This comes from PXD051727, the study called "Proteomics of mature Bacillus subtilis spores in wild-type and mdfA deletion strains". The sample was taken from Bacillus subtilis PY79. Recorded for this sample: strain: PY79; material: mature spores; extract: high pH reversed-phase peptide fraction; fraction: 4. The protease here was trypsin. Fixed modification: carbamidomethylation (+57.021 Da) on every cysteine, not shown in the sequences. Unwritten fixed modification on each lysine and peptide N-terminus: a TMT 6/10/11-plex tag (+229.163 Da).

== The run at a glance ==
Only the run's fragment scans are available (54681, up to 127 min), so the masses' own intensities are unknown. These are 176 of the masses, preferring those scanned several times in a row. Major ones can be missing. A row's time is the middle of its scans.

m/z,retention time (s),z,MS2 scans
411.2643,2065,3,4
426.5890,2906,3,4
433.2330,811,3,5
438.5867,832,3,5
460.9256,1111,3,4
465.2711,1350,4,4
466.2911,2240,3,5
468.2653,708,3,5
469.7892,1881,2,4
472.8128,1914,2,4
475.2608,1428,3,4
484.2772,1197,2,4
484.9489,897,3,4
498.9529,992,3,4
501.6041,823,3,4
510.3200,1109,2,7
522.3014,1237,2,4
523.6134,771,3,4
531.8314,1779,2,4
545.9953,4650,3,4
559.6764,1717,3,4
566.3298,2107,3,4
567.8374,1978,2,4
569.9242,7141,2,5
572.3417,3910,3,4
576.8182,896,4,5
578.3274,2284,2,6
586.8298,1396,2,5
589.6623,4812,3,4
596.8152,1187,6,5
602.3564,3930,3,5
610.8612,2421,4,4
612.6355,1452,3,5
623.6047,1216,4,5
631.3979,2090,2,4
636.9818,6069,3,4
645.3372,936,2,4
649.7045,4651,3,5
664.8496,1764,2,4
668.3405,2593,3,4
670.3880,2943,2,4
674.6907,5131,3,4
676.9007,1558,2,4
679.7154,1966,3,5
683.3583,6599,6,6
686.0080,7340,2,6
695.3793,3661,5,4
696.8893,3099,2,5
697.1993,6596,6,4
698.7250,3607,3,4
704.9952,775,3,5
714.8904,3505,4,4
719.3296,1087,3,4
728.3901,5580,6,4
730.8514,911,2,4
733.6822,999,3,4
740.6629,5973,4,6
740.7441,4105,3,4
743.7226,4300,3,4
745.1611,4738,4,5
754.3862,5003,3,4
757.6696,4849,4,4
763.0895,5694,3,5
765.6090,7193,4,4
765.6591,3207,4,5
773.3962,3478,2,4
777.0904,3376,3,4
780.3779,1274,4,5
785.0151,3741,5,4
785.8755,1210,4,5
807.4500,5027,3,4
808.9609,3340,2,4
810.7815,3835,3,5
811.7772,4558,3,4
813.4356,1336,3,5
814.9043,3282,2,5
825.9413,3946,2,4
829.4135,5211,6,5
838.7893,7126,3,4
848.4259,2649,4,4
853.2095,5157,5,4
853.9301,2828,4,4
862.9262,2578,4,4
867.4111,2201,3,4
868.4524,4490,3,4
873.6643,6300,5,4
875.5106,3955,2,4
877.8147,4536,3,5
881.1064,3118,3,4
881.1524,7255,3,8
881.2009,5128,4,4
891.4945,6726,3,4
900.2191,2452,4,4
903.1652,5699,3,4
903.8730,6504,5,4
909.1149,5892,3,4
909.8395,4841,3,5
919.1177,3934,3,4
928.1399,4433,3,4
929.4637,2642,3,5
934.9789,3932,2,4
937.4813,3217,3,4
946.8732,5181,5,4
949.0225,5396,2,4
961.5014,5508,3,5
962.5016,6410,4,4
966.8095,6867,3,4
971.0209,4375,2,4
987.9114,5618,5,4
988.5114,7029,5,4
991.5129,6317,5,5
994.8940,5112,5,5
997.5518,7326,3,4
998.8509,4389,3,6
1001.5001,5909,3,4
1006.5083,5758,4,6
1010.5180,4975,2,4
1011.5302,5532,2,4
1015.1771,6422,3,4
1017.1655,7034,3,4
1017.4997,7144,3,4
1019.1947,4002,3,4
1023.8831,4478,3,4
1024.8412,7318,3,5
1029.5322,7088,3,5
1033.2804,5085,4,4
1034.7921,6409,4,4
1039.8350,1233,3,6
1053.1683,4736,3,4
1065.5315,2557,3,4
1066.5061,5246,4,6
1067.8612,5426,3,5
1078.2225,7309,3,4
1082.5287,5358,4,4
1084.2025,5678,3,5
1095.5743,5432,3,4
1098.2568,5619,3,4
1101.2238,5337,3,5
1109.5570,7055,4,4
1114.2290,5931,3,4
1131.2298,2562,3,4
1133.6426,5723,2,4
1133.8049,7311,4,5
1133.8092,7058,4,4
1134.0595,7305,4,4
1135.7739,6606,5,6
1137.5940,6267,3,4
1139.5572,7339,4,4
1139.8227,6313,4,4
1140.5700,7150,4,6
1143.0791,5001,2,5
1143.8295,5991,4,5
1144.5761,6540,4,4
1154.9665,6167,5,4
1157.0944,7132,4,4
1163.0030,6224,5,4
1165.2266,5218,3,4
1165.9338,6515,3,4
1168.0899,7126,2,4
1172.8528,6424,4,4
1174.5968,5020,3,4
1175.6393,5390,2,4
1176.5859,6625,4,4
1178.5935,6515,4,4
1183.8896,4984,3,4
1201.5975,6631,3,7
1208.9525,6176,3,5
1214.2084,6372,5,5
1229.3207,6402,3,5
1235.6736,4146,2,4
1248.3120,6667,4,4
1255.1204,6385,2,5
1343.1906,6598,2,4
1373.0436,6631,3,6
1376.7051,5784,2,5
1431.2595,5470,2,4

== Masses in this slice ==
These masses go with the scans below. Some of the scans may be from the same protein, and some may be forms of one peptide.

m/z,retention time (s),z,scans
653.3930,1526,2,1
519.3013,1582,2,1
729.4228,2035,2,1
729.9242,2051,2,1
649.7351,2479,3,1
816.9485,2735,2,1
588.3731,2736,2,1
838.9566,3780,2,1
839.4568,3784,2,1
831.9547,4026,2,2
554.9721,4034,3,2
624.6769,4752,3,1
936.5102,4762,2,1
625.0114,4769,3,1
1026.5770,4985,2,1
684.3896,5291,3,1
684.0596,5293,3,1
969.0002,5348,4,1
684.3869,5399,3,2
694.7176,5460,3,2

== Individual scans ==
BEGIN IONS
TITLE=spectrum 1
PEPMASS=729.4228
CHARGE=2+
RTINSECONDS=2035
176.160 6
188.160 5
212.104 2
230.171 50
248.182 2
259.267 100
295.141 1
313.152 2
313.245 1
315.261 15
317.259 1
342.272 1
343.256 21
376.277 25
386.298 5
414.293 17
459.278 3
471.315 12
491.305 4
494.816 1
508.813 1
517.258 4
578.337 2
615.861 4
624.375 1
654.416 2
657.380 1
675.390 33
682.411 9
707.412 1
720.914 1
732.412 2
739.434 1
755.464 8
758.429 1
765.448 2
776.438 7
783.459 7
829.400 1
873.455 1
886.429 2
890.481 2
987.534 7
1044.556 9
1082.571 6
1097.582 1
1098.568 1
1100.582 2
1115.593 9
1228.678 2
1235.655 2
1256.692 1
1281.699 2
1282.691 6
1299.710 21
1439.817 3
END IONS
Sequence: LAGPNTPSDK
Confidence in the match: secure
Protein: Penicillin-binding protein 1A/1B (ponA, P39793)
Peak labels: 230.17 whole tag, 675.39 y4+, 376.28 y1+, 343.26 b1+, 414.29 b2+, 315.26 a1+, 471.32 b3+, 1044.56 y8+, 682.41 b5+, 1115.59 y9+, 755.46 a6+, 987.53 y7+, 783.46 b6+, 776.44 y5+, 1082.57 b9+, 386.30 a2+, 491.31 y2+, 578.34 y3+, 654.42 a5+, 212.10 internal-PN, 890.48 y6+, 313.15 internal-PNT, 765.45 b6-H2O+, 295.14 internal-PNT-H2O, 1097.58 y9-H2O+, 657.38 y4-H2O+, 873.46 y6-NH3+, 720.91 precursor-NH3++, 1098.57 y9-NH3+, 758.43 y5-H2O+

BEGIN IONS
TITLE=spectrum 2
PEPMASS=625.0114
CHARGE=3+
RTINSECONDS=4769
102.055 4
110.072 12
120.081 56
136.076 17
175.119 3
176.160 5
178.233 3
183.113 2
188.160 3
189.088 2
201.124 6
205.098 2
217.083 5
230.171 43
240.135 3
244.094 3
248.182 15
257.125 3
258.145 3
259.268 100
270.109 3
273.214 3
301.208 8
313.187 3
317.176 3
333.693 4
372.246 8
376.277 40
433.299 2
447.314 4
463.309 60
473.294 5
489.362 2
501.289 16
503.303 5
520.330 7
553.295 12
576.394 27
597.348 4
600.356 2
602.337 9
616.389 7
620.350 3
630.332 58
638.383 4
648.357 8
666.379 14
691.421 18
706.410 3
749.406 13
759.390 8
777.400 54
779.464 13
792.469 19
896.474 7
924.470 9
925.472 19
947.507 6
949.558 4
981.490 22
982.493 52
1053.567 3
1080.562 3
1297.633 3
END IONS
Sequence: AAEEFFGVTDLSK selected as M+1
Confidence in the match: secure
Protein: Penicillin-binding protein 1A/1B (ponA, P39793)
Peak labels: 463.31 y2+, 630.33 b4+, 120.08 Imm-F, 777.40 b5+, 982.49 b7+ iso1, 230.17 whole tag, 376.28 y1+, 576.39 y3+, 981.49 b7+, 792.47 y5+, 925.47 b6+ iso1, 691.42 y4+, 501.29 b3+, 749.41 a5+, 924.47 b6+, 602.34 a4+, 301.21 b1+, 372.25 b2+, 759.39 b5-H2O+, 896.47 a6+, 201.12 internal-VT, 473.29 a3+, 217.08 internal-TD, 102.06 Imm-E, 258.15 internal-GVT, 1080.56 b8+, 240.14 internal-GVT-H2O, 273.21 a1+, 183.11 internal-VT-H2O, 189.09 internal-TD-CO, 205.10 internal-FG

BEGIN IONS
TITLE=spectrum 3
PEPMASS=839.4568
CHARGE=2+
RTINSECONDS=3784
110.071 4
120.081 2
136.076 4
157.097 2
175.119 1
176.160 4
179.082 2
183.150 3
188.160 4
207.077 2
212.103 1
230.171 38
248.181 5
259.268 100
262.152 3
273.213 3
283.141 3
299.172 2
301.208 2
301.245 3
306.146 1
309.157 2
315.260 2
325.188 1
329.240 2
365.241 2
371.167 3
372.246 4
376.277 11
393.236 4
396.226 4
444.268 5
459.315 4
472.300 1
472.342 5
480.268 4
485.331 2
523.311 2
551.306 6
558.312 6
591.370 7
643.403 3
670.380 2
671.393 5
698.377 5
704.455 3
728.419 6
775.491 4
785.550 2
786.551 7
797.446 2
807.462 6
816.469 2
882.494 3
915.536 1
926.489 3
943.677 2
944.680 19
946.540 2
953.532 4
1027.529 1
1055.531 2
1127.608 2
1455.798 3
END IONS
Sequence: YSAFVEEVM(+15.99)K selected as M+1
Confidence in the match: probable
Protein: Penicillin-binding protein 1A/1B (ponA, P39793)
Peak labels: 230.17 whole tag, 376.28 y1+, 551.31 b3+, 698.38 b4+, 459.32 y2-CH4SO+, 480.27 b2+, 393.24 b1+, 136.08 Imm-Y, 926.49 b6+, 797.45 b5+, 1055.53 b7+, 365.24 a1+, 120.08 Imm-F, 816.47 y5-CH4SO+, 670.38 a4+, 523.31 y2+, 915.54 y6-CH4SO+, 1027.53 a7+

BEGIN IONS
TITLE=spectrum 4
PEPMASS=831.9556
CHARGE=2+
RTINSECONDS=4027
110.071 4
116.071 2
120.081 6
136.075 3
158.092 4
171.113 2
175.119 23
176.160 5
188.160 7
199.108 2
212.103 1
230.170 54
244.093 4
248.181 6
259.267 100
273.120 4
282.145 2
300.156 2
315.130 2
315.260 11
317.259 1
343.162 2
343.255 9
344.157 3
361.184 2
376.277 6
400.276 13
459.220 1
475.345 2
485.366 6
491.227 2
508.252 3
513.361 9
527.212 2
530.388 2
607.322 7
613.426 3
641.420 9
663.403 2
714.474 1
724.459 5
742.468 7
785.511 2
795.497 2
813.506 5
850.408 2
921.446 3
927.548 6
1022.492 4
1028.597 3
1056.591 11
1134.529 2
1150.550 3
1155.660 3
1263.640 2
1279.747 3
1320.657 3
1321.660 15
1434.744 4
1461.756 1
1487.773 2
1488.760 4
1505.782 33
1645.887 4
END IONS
Sequence: IGLQTANEVFADR
Confidence in the match: secure
Protein: 5-oxoprolinase subunit A (pxpA, P42963)
Peak labels: 230.17 whole tag, 175.12 y1+, 400.28 b2+, 315.26 a1+, 1056.59 b8+, 513.36 b3+, 343.26 b1+, 641.42 b4+, 607.32 y5+, 742.47 b5+, 120.08 Imm-F, 927.55 b7+, 485.37 a3+, 724.46 b5-H2O+, 813.51 b6+, 1022.49 y9+, 273.12 y2-NH3+, 158.09 y1-NH3+, 1150.55 y10+, 508.25 y4+, 1028.60 a8+, 921.45 y8+, 1320.66 y12+, 344.16 y3-NH3+, 1155.66 b9+, 613.43 a4+, 491.23 y4-NH3+, 795.50 b6-H2O+, 850.41 y7+, 361.18 y3+, 1263.64 y11+, 315.13 internal-ANE, 343.16 internal-NEV, 785.51 a6+, 714.47 a5+

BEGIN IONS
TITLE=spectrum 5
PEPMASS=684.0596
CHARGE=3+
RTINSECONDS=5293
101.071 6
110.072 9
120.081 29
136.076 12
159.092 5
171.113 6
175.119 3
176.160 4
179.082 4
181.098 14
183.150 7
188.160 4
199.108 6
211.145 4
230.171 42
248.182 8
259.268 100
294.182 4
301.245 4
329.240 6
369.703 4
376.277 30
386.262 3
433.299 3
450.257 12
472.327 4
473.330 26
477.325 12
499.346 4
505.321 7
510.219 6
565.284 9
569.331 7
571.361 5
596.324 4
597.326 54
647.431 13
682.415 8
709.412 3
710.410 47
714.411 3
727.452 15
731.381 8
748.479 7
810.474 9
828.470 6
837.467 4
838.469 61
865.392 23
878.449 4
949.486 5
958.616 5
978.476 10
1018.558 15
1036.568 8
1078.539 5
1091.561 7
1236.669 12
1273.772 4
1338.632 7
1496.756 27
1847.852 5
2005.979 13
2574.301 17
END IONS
Sequence: YGDGGADLLPLTGLTK selected as M+1
Confidence in the match: probable
Protein: NH(3)-dependent NAD(+) synthetase (nadE, P08164)
Peak labels: 230.17 whole tag, 376.28 y1+, 865.39 b7+, 647.43 y4+, 136.08 Imm-Y, 477.33 y2+, 450.26 b2+, 978.48 b8+, 565.28 b3+, 748.48 y5+, 1091.56 b9+, 958.62 y7+

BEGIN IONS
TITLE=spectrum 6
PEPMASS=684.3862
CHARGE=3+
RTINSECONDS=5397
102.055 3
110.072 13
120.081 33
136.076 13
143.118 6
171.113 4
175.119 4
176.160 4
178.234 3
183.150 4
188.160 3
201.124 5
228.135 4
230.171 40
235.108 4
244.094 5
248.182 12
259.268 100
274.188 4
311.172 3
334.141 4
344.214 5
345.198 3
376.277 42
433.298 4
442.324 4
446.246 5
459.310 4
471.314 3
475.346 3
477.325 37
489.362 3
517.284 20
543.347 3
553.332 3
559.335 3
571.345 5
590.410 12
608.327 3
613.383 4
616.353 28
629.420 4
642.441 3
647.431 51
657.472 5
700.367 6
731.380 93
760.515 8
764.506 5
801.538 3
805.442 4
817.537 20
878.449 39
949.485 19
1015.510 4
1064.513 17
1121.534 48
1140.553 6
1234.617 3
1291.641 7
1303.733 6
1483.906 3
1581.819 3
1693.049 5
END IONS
Sequence: DTAVDFAN(+0.98)GLGLGLTK
Confidence in the match: secure
Protein: Penicillin-binding protein 1A/1B (ponA, P39793)
Peak labels: 731.38 b5+, 647.43 y4+, 1121.53 b9+, 376.28 y1+, 230.17 whole tag, 878.45 b6+, 477.33 y2+, 120.08 Imm-F, 616.35 b4+, 817.54 y6+, 517.28 b3+, 949.49 b7+, 1064.51 b8+, 590.41 y3+, 760.52 y5+, 1291.64 b11+, 143.12 internal-AV-CO, 244.09 internal-AN(+0.98)G, 446.25 b2+, 334.14 internal-DFA, 171.11 internal-AV, 228.14 internal-GLG, 629.42 y4-H2O+, 459.31 y2-H2O+, 345.20 b1+, 1234.62 b10+

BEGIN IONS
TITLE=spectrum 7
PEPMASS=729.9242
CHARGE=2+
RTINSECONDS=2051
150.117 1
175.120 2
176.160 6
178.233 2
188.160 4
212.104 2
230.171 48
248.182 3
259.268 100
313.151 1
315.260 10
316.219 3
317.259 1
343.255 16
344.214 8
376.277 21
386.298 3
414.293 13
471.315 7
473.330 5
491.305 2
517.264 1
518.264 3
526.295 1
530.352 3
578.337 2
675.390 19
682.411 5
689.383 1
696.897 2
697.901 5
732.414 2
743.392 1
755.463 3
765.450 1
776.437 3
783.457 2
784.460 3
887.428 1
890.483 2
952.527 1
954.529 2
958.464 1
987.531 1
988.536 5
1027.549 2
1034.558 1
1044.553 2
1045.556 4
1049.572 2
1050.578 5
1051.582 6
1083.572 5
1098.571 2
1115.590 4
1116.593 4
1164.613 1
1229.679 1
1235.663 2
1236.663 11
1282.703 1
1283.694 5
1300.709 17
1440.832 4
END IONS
Sequence: LAGPNTPSDK selected as M+1
Confidence in the match: secure
Protein: Penicillin-binding protein 1A/1B (ponA, P39793)
Peak labels: 230.17 whole tag, 376.28 y1+, 675.39 y4+, 343.26 b1+, 414.29 b2+, 315.26 a1+, 471.32 b3+, 682.41 b5+, 988.54 y7+ iso1, 1116.59 y9+ iso1, 1045.56 y8+ iso1, 1115.59 y9+, 755.46 a6+, 784.46 b6+ iso1, 386.30 a2+, 776.44 y5+, 491.31 y2+, 1098.57 y9-NH3+, 783.46 b6+, 890.48 y6+, 1044.55 y8+, 578.34 y3+, 987.53 y7+, 765.45 b6-H2O+, 313.15 internal-PNT

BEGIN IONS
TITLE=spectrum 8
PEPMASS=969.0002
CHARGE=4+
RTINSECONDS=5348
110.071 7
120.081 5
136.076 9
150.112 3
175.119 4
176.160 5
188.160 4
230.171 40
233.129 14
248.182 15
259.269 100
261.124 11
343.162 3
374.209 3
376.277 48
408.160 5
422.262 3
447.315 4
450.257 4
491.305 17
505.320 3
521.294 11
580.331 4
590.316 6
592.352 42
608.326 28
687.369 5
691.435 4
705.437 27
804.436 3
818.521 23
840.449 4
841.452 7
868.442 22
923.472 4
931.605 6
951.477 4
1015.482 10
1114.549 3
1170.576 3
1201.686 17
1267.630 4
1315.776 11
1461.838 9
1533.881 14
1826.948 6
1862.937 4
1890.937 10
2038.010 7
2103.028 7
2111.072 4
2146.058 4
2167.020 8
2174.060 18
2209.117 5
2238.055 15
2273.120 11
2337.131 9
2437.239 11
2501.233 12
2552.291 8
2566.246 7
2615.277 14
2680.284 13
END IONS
Sequence: AQDKLDELMDGDTVGFTEGMQ(+0.98)GGVTLLDTK
Confidence in the match: outside chance
Next best: AQDKLDELMDGDTVGFTEGMQGGVTLLDTK selected as M+1 [outside chance]; AQDKLDELMDGDTVGFTEGMQ(+0.98)GGVTLLTDK [outside chance]
Protein: Penicillin-binding protein 1A/1B (ponA, P39793), if the peptide is right
Peak labels for the first candidate: 376.28 y1+, 592.35 y3+, 230.17 whole tag, 705.44 y4+, 818.52 y5+, 2615.28 y23+, 1826.95 y15+, 120.08 Imm-F, 840.45 y14++, 343.16 internal-Q(+0.98)GGV

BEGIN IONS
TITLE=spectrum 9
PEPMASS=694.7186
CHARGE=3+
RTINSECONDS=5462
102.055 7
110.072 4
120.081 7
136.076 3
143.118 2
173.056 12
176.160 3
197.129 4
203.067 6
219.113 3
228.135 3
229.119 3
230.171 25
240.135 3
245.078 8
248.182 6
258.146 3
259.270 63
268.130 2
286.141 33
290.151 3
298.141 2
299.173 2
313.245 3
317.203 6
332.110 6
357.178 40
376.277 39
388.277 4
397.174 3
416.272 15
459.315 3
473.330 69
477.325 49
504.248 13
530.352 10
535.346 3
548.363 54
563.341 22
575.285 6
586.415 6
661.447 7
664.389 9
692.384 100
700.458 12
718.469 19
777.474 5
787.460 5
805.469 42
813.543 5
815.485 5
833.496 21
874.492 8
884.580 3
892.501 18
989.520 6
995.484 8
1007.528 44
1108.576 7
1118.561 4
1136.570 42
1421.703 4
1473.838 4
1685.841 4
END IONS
Sequence: SVFEISDEINGLATK selected as M+1
Confidence in the match: probable
Protein: Dihydrolipoyllysine-residue acetyltransferase component of pyruvate dehydrogenase complex (pdhC, P21883)
Peak labels: 692.38 b4+, 548.36 y3+, 477.33 y2+, 1007.53 b7+, 1136.57 b8+, 805.47 b5+, 357.18 internal-EIN, 376.28 y1+, 230.17 whole tag, 563.34 b3+, 718.47 y5+, 892.50 b6+, 416.27 b2+, 700.46 y5-H2O+, 530.35 y3-H2O+, 664.39 a4+, 245.08 internal-DE, 874.49 b6-H2O+, 1108.58 a8+, 102.06 Imm-E, 661.45 y4+, 120.08 Imm-F, 989.52 b7-H2O+, 332.11 internal-SDE, 317.20 b1+, 203.07 internal-SD, 777.47 a5+, 815.49 y6-NH3+, 787.46 b5-H2O+, 1118.56 b8-H2O+, 388.28 a2+, 535.35 a3+, 228.14 internal-IN, 459.32 y2-H2O+

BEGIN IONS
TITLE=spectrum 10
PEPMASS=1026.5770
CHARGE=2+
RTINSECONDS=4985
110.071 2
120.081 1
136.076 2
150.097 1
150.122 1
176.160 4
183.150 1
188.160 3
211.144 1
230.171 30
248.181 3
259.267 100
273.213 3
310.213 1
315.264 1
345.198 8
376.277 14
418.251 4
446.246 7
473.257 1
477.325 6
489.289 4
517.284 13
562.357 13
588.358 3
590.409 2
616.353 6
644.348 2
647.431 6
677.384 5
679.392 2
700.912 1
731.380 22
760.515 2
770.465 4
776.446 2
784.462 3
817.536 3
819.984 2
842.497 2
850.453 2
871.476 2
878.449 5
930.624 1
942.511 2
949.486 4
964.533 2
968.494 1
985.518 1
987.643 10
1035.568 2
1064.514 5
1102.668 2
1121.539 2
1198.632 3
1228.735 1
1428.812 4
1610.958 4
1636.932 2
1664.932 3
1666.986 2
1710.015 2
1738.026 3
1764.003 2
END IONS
Sequence: DTAVDFAN(+0.98)GLGLGLTK selected as M+1
Confidence in the match: probable
Protein: Penicillin-binding protein 1A/1B (ponA, P39793)
Peak labels: 230.17 whole tag, 731.38 b5+, 376.28 y1+, 517.28 b3+, 987.64 y8+, 345.20 b1+, 446.25 b2+, 477.33 y2+, 647.43 y4+, 616.35 b4+, 878.45 b6+, 1064.51 b8+, 489.29 a3+, 949.49 b7+, 418.25 a2+, 817.54 y6+, 588.36 a4+, 1102.67 y9+, 850.45 a6+, 590.41 y3+, 1121.54 b9+, 760.52 y5+, 120.08 Imm-F, 930.62 y7+

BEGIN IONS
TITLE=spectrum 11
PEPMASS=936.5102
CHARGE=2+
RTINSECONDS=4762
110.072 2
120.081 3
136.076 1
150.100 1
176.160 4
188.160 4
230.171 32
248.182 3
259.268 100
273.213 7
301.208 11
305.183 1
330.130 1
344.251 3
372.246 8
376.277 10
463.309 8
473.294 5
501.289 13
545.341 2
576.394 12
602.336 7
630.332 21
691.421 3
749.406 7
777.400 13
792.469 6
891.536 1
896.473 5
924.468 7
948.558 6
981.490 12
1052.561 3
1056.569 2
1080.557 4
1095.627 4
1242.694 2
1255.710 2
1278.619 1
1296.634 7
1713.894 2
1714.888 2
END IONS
Sequence: AAEEFFGVTDLSK
Confidence in the match: secure
Protein: Penicillin-binding protein 1A/1B (ponA, P39793)
Peak labels: 230.17 whole tag, 630.33 b4+, 501.29 b3+, 777.40 b5+, 576.39 y3+, 981.49 b7+, 301.21 b1+, 376.28 y1+, 463.31 y2+, 372.25 b2+, 749.41 a5+, 924.47 b6+, 602.34 a4+, 1296.63 b10+, 273.21 a1+, 948.56 y7+, 792.47 y5+, 473.29 a3+, 896.47 a6+, 1095.63 y8+, 1080.56 b8+, 691.42 y4+, 344.25 a2+, 120.08 Imm-F, 1052.56 a8+, 1242.69 y9+, 891.54 y6+, 1278.62 b10-H2O+, 330.13 internal-AEE

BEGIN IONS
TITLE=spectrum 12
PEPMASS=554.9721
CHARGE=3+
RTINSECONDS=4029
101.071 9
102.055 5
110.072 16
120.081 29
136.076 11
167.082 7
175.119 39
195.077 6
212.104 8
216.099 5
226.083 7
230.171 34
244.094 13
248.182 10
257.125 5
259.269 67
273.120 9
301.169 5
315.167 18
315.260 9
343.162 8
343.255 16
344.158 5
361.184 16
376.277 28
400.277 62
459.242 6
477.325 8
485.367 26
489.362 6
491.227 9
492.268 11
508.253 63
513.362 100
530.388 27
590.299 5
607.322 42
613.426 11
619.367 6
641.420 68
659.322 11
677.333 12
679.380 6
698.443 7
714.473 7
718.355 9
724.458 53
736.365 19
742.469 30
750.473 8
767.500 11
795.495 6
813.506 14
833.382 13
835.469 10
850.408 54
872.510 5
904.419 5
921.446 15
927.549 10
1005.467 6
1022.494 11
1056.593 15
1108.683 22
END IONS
The same neutral mass as scan 4, in a different charge state and at about the same time. Recurring here: scan 4's b8+, y1+, y3+, y4+, y5+, y7+, y8+ and y9+.
Sequence: IGLQTANEVFADR
Confidence in the match: secure
Protein: 5-oxoprolinase subunit A (pxpA, P42963)
Peak labels: 513.36 b3+, 641.42 b4+, 508.25 y4+, 400.28 b2+, 850.41 y7+, 724.46 b5-H2O+, 607.32 y5+, 175.12 y1+, 230.17 whole tag, 742.47 b5+, 120.08 Imm-F, 485.37 a3+, 736.37 y6+, 361.18 y3+, 343.26 b1+, 921.45 y8+, 1056.59 b8+, 813.51 b6+, 244.09 internal-NE, 833.38 y7-NH3+, 613.43 a4+, 1022.49 y9+, 927.55 b7+, 273.12 y2-NH3+, 315.26 a1+, 491.23 y4-NH3+, 718.36 y6-H2O+, 101.07 Imm-Q, 343.16 internal-NEV, 714.47 a5+, 226.08 internal-NE-H2O, 1005.47 y9-NH3+, 795.50 b6-H2O+, 344.16 y3-NH3+, 590.30 y5-NH3+, 904.42 y8-NH3+, 102.06 Imm-E, 216.10 internal-NE-CO

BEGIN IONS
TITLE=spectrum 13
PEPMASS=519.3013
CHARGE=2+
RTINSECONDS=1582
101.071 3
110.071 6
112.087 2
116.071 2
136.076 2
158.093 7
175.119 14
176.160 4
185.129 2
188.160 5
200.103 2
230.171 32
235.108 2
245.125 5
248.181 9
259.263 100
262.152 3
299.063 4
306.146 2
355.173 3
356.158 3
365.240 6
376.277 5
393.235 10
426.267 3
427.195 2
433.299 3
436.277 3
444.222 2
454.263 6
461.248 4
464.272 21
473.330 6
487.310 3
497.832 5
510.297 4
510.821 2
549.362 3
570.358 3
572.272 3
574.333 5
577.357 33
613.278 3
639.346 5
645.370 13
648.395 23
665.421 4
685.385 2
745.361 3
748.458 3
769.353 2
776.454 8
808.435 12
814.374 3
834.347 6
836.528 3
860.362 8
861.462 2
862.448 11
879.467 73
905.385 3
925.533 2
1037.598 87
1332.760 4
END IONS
Sequence: YALAQSR
Confidence in the match: secure
Protein: Penicillin-binding protein 1A/1B (ponA, P39793)
Peak labels: 1037.60 precursor+, 577.36 b3+, 230.17 whole tag, 648.40 b4+, 464.27 b2+, 175.12 y1+, 645.37 y6+, 393.24 b1+, 776.45 b5+, 158.09 y1-NH3+, 365.24 a1+, 245.13 y2-NH3+, 574.33 y5+, 510.30 precursor-H2O++, 461.25 y4+, 549.36 a3+, 436.28 a2+, 262.15 y2+, 101.07 Imm-Q, 748.46 a5+, 444.22 y4-NH3+, 112.09 Imm-R-NH3, 136.08 Imm-Y

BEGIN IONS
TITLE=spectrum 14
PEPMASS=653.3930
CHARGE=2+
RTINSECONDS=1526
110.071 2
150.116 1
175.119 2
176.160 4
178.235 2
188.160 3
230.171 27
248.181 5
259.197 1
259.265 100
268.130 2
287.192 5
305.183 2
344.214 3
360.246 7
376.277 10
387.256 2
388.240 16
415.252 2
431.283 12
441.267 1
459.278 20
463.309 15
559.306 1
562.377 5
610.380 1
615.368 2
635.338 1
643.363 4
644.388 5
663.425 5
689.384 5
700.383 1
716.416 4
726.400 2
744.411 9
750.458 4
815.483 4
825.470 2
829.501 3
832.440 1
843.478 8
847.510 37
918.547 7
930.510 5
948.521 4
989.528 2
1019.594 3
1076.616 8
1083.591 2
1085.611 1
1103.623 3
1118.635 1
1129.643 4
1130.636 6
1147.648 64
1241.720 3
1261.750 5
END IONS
Sequence: GTAPSTVSK
Confidence in the match: secure
Protein: Penicillin-binding protein 1A/1B (ponA, P39793)
Peak labels: 847.51 y6+, 230.17 whole tag, 459.28 b3+, 388.24 b2+, 463.31 y2+, 431.28 a3+, 376.28 y1+, 744.41 b6+, 843.48 b7+, 918.55 y7+, 360.25 a2+, 930.51 b8+, 287.19 b1+, 562.38 y3+, 663.43 y4+, 644.39 precursor-H2O++, 716.42 a6+, 750.46 y5+, 643.36 b5+, 815.48 a7+, 1019.59 y8+, 829.50 y6-H2O+, 726.40 b6-H2O+, 415.25 y6-H2O++, 615.37 a5+, 825.47 b7-H2O+, 259.20 a1+, 441.27 b3-H2O+

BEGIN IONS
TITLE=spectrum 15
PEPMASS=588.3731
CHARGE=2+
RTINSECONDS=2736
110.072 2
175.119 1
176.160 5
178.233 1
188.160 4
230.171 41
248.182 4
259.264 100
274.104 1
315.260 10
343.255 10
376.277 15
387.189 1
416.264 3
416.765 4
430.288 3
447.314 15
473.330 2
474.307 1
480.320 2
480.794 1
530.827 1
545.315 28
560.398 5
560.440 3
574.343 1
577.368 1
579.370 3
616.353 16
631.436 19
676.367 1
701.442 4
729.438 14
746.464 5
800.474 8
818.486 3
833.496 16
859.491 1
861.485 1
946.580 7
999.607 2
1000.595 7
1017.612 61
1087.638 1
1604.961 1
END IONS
Sequence: LSDAIAK
Confidence in the match: probable
Next best: ISDAIAK [outside chance]
Protein: 5-oxoprolinase subunit A (pxpA, P42963)
Peak labels for the first candidate: 230.17 whole tag, 545.32 b3+, 631.44 y4+, 616.35 b4+, 833.50 y6+, 447.31 y2+, 376.28 y1+, 729.44 b5+, 343.26 b1+, 315.26 a1+, 800.47 b6+, 560.40 y3+, 746.46 y5+, 701.44 a5+, 430.29 b2+, 579.37 precursor-H2O++, 274.10 internal-SDA, 387.19 internal-SDAI

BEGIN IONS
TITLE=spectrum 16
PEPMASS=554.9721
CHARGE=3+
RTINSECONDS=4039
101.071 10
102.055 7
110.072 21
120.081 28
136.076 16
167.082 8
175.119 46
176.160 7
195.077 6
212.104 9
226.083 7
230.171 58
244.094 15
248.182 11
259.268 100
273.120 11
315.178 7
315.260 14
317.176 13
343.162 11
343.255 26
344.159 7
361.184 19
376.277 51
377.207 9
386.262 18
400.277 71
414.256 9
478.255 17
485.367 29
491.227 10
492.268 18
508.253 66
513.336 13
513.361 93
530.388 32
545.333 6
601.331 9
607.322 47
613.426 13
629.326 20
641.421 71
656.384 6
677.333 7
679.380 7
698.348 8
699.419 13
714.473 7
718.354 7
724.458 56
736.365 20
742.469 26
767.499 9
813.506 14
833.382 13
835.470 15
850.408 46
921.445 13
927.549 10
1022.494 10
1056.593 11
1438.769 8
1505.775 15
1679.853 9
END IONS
The same precursor as scan 12 and at about the same time. Recurring here: scan 12's y1+, y3+, y4+, y5+, y6+, y7+, y8+ and y9+.
Sequence: IGLQTANEVFADR
Confidence in the match: secure
Protein: 5-oxoprolinase subunit A (pxpA, P42963)
Peak labels: 513.36 b3+, 641.42 b4+, 400.28 b2+, 508.25 y4+, 230.17 whole tag, 724.46 b5-H2O+, 607.32 y5+, 850.41 y7+, 175.12 y1+, 485.37 a3+, 120.08 Imm-F, 343.26 b1+, 742.47 b5+, 736.37 y6+, 361.18 y3+, 244.09 internal-NE, 315.26 a1+, 813.51 b6+, 833.38 y7-NH3+, 613.43 a4+, 921.45 y8+, 1056.59 b8+, 273.12 y2-NH3+, 343.16 internal-NEV, 491.23 y4-NH3+, 101.07 Imm-Q, 927.55 b7+, 1022.49 y9+, 226.08 internal-NE-H2O, 102.06 Imm-E, 344.16 y3-NH3+, 718.35 y6-H2O+, 714.47 a5+

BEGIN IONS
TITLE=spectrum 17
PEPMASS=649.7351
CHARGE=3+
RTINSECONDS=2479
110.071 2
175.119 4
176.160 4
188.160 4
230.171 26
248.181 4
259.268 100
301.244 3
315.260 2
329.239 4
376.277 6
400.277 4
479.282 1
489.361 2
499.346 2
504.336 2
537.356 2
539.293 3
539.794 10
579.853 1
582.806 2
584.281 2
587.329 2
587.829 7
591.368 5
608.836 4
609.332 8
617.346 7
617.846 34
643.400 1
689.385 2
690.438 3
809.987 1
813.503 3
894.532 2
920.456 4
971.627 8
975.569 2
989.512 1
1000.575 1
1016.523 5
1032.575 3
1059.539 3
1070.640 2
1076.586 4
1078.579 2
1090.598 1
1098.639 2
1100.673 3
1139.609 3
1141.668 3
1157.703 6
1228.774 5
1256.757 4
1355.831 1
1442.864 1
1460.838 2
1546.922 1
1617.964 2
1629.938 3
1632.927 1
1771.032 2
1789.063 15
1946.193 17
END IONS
Sequence: VAVKDEGVVSQK selected as M+1
Confidence in the match: secure
Protein: Penicillin-binding protein 1A/1B (ponA, P39793)
Peak labels: 230.17 whole tag, 1946.19 precursor+, 971.63 b5+, 376.28 y1+, 1157.70 b7+, 591.37 y3+, 1228.77 a8+, 400.28 b2+, 329.24 b1+, 1256.76 b8+, 301.24 a1+, 690.44 y4+, 1100.67 b6+, 1617.96 y11+, 975.57 y7+, 499.35 b3+, 504.34 y2+, 1355.83 b9+, 1546.92 y10+, 643.40 precursor-H2O+++, 1090.60 y8+, 1442.86 b10+, 479.28 y7-H2O++

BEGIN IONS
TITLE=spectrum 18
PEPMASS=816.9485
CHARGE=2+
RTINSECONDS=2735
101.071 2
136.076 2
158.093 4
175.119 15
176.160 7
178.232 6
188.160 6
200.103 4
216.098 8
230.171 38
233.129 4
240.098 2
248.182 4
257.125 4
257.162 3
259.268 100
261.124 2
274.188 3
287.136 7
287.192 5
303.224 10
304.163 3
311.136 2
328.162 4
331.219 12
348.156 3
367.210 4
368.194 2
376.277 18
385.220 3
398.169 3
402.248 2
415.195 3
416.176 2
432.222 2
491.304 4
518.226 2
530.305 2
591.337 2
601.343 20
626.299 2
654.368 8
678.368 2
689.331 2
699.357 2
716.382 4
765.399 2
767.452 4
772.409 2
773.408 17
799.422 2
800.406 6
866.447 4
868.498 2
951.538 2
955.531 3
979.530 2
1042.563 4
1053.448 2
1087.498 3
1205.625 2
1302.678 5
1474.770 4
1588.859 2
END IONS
Sequence: TPYSSTIYDK
Confidence in the match: secure
Protein: Penicillin-binding protein 1A/1B (ponA, P39793)
Peak labels: 230.17 whole tag, 376.28 y1+, 331.22 b1+, 303.22 a1+, 654.37 y3+, 1302.68 y9+, 1042.56 y7+, 491.30 y2+, 767.45 y4+, 866.45 b6+, 348.16 internal-PYS, 955.53 y6+, 979.53 b7+, 678.37 b4+, 136.08 Imm-Y, 868.50 y5+, 591.34 b3+, 1205.63 y8+, 765.40 b5+, 951.54 a7+

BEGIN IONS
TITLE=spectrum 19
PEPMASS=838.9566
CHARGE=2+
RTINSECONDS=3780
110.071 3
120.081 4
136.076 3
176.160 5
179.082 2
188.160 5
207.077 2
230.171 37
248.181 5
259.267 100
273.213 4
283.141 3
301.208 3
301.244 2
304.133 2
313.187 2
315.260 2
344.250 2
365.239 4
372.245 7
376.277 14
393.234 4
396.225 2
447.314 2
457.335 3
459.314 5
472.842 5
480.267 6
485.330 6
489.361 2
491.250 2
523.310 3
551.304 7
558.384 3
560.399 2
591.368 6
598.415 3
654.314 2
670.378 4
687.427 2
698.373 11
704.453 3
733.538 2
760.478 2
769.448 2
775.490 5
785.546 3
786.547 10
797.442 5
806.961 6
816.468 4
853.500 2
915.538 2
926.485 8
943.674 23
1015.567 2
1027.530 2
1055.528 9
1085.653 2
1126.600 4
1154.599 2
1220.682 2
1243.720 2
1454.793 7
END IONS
Sequence: YSAFVEEVM(+15.99)K
Confidence in the match: probable
Protein: Penicillin-binding protein 1A/1B (ponA, P39793)
Peak labels: 230.17 whole tag, 376.28 y1+, 698.37 b4+, 1055.53 b7+, 926.49 b6+, 551.30 b3+, 806.96 precursor-CH4SO++, 480.27 b2+, 797.44 b5+, 459.31 y2-CH4SO+, 393.23 b1+, 670.38 a4+, 816.47 y5-CH4SO+, 365.24 a1+, 120.08 Imm-F, 1126.60 y7+, 136.08 Imm-Y, 523.31 y2+, 558.38 y3-CH4SO+, 687.43 y4-CH4SO+, 769.45 a5+, 915.54 y6-CH4SO+, 1154.60 b8+, 1027.53 a7+, 1220.68 y9-CH4SO+

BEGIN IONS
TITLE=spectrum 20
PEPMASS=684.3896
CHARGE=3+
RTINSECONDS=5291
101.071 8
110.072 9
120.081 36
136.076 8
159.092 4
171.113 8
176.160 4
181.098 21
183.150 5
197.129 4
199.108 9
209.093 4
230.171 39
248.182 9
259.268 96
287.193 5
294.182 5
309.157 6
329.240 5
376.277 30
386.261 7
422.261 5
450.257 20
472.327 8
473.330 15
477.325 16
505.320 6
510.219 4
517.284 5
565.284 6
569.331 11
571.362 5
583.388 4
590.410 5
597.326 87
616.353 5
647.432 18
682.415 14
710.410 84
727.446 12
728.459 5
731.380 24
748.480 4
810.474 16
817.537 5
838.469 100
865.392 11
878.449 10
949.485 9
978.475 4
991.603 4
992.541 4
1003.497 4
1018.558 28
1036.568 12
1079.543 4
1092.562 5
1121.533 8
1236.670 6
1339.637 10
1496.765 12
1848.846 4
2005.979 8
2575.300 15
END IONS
The same precursor as scan 6, but 2 min earlier. Recurring here: scan 6's b6+, b7+, b9+, y1+, y2+, y3+, y4+ and y6+.
Sequence: DTAVDFAN(+0.98)GLGLGLTK
Confidence in the match: probable
Protein: Penicillin-binding protein 1A/1B (ponA, P39793)
Peak labels: 230.17 whole tag, 120.08 Imm-F, 376.28 y1+, 731.38 b5+, 647.43 y4+, 477.33 y2+, 878.45 b6+, 949.49 b7+, 1121.53 b9+, 616.35 b4+, 817.54 y6+, 517.28 b3+, 287.19 y3-NH3++, 590.41 y3+

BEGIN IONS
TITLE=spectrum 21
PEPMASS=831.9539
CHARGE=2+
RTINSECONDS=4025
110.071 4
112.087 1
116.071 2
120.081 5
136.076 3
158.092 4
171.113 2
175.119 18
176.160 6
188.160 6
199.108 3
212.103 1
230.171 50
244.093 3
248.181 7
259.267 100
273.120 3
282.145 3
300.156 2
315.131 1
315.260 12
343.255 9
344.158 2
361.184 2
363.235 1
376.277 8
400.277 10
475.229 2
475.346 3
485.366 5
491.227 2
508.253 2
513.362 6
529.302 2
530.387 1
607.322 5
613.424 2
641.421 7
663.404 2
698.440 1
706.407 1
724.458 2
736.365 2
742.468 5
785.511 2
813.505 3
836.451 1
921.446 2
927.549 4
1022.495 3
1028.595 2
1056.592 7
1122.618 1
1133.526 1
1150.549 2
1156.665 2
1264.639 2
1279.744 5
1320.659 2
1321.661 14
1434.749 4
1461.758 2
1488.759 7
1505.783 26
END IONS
Same neutral mass as scan 12, at another charge and at about the same time. Shared peaks include that scan's b8+, y1+, y3+, y4+, y5+, y6+, y8+ and y9+.
Sequence: IGLQTANEVFADR
Confidence in the match: secure
Protein: 5-oxoprolinase subunit A (pxpA, P42963)
Peak labels: 230.17 whole tag, 175.12 y1+, 315.26 a1+, 400.28 b2+, 343.26 b1+, 1056.59 b8+, 641.42 b4+, 513.36 b3+, 120.08 Imm-F, 607.32 y5+, 742.47 b5+, 485.37 a3+, 927.55 b7+, 158.09 y1-NH3+, 813.51 b6+, 1022.50 y9+, 273.12 y2-NH3+, 1028.60 a8+, 508.25 y4+, 1150.55 y10+, 921.45 y8+, 1320.66 y12+, 344.16 y3-NH3+, 491.23 y4-NH3+, 613.42 a4+, 361.18 y3+, 736.37 y6+, 785.51 a6+, 724.46 b5-H2O+, 315.13 internal-ANE, 1133.53 y10-NH3+, 112.09 Imm-R-NH3

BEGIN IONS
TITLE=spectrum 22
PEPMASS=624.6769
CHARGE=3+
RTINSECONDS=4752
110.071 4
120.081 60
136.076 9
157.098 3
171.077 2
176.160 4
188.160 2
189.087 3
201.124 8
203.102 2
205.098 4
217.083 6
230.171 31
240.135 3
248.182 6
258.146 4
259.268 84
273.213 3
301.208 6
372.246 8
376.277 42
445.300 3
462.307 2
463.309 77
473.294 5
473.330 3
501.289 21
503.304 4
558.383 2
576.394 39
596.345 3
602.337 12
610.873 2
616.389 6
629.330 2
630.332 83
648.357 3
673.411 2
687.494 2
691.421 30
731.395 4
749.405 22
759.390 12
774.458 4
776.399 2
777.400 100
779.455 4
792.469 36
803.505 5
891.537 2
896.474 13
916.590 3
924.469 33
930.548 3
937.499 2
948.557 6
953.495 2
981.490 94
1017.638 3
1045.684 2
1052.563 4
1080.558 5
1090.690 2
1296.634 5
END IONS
Same neutral mass as scan 11, at another charge and at about the same time. Recurring here: that scan's b10+, y1+, y2+, y3+, y4+, y5+, y6+ and y7+.
Sequence: AAEEFFGVTDLSK
Confidence in the match: secure
Protein: Penicillin-binding protein 1A/1B (ponA, P39793)
Peak labels: 777.40 b5+, 981.49 b7+, 630.33 b4+, 463.31 y2+, 120.08 Imm-F, 376.28 y1+, 576.39 y3+, 792.47 y5+, 924.47 b6+, 230.17 whole tag, 691.42 y4+, 749.41 a5+, 501.29 b3+, 896.47 a6+, 759.39 b5-H2O+, 602.34 a4+, 372.25 b2+, 201.12 internal-VT, 301.21 b1+, 217.08 internal-TD, 948.56 y7+, 1080.56 b8+, 1296.63 b10+, 473.29 a3+, 1052.56 a8+, 774.46 y5-H2O+, 258.15 internal-GVT, 205.10 internal-FG, 157.10 internal-GV, 273.21 a1+, 445.30 y2-H2O+, 240.14 internal-GVT-H2O, 189.09 internal-TD-CO, 930.55 y7-H2O+, 953.50 a7+, 558.38 y3-H2O+, 891.54 y6+, 673.41 y4-H2O+

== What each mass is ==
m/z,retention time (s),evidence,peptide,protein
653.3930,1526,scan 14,GTAPSTVSK,ponA
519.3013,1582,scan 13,YALAQSR,ponA
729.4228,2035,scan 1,LAGPNTPSDK,ponA
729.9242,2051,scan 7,LAGPNTPSDK selected as M+1,ponA
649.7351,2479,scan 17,VAVKDEGVVSQK selected as M+1,ponA
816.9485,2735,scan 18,TPYSSTIYDK,ponA
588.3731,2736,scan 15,LSDAIAK,pxpA
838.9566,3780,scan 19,YSAFVEEVM(+15.99)K,ponA
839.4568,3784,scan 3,YSAFVEEVM(+15.99)K selected as M+1,ponA
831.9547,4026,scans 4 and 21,IGLQTANEVFADR,pxpA
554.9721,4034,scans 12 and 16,IGLQTANEVFADR,pxpA
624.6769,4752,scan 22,AAEEFFGVTDLSK,ponA
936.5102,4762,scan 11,AAEEFFGVTDLSK,ponA
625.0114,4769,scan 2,AAEEFFGVTDLSK selected as M+1,ponA
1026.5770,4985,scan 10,DTAVDFAN(+0.98)GLGLGLTK selected as M+1,ponA
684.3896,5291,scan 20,DTAVDFAN(+0.98)GLGLGLTK,ponA
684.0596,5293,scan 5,YGDGGADLLPLTGLTK selected as M+1,nadE
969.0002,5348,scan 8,AQDKLDELMDGDTVGFTEGMQ(+0.98)GGVTLLDTK (only a guess),"ponA, if the peptide is right"
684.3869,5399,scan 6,DTAVDFAN(+0.98)GLGLGLTK,ponA
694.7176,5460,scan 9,SVFEISDEINGLATK selected as M+1,pdhC

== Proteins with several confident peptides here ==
- Scans 1, 2, 3, 6, 7, 10, 11, 13, 14, 17, 18, 19, 20 and 22: 8 peptides of Penicillin-binding protein 1A/1B (ponA, P39793). These scans cover residues 73-82, 208-220, 276-287, 297-306, 441-447, 461-476, 670-679 and 688-696 of its 914 residues. Scan 8 may belong here too.
- Scans 4, 12, 15, 16 and 21: 2 peptides of 5-oxoprolinase subunit A (pxpA, P42963). These scans cover residues 125-131 and 157-169 of its 257 residues.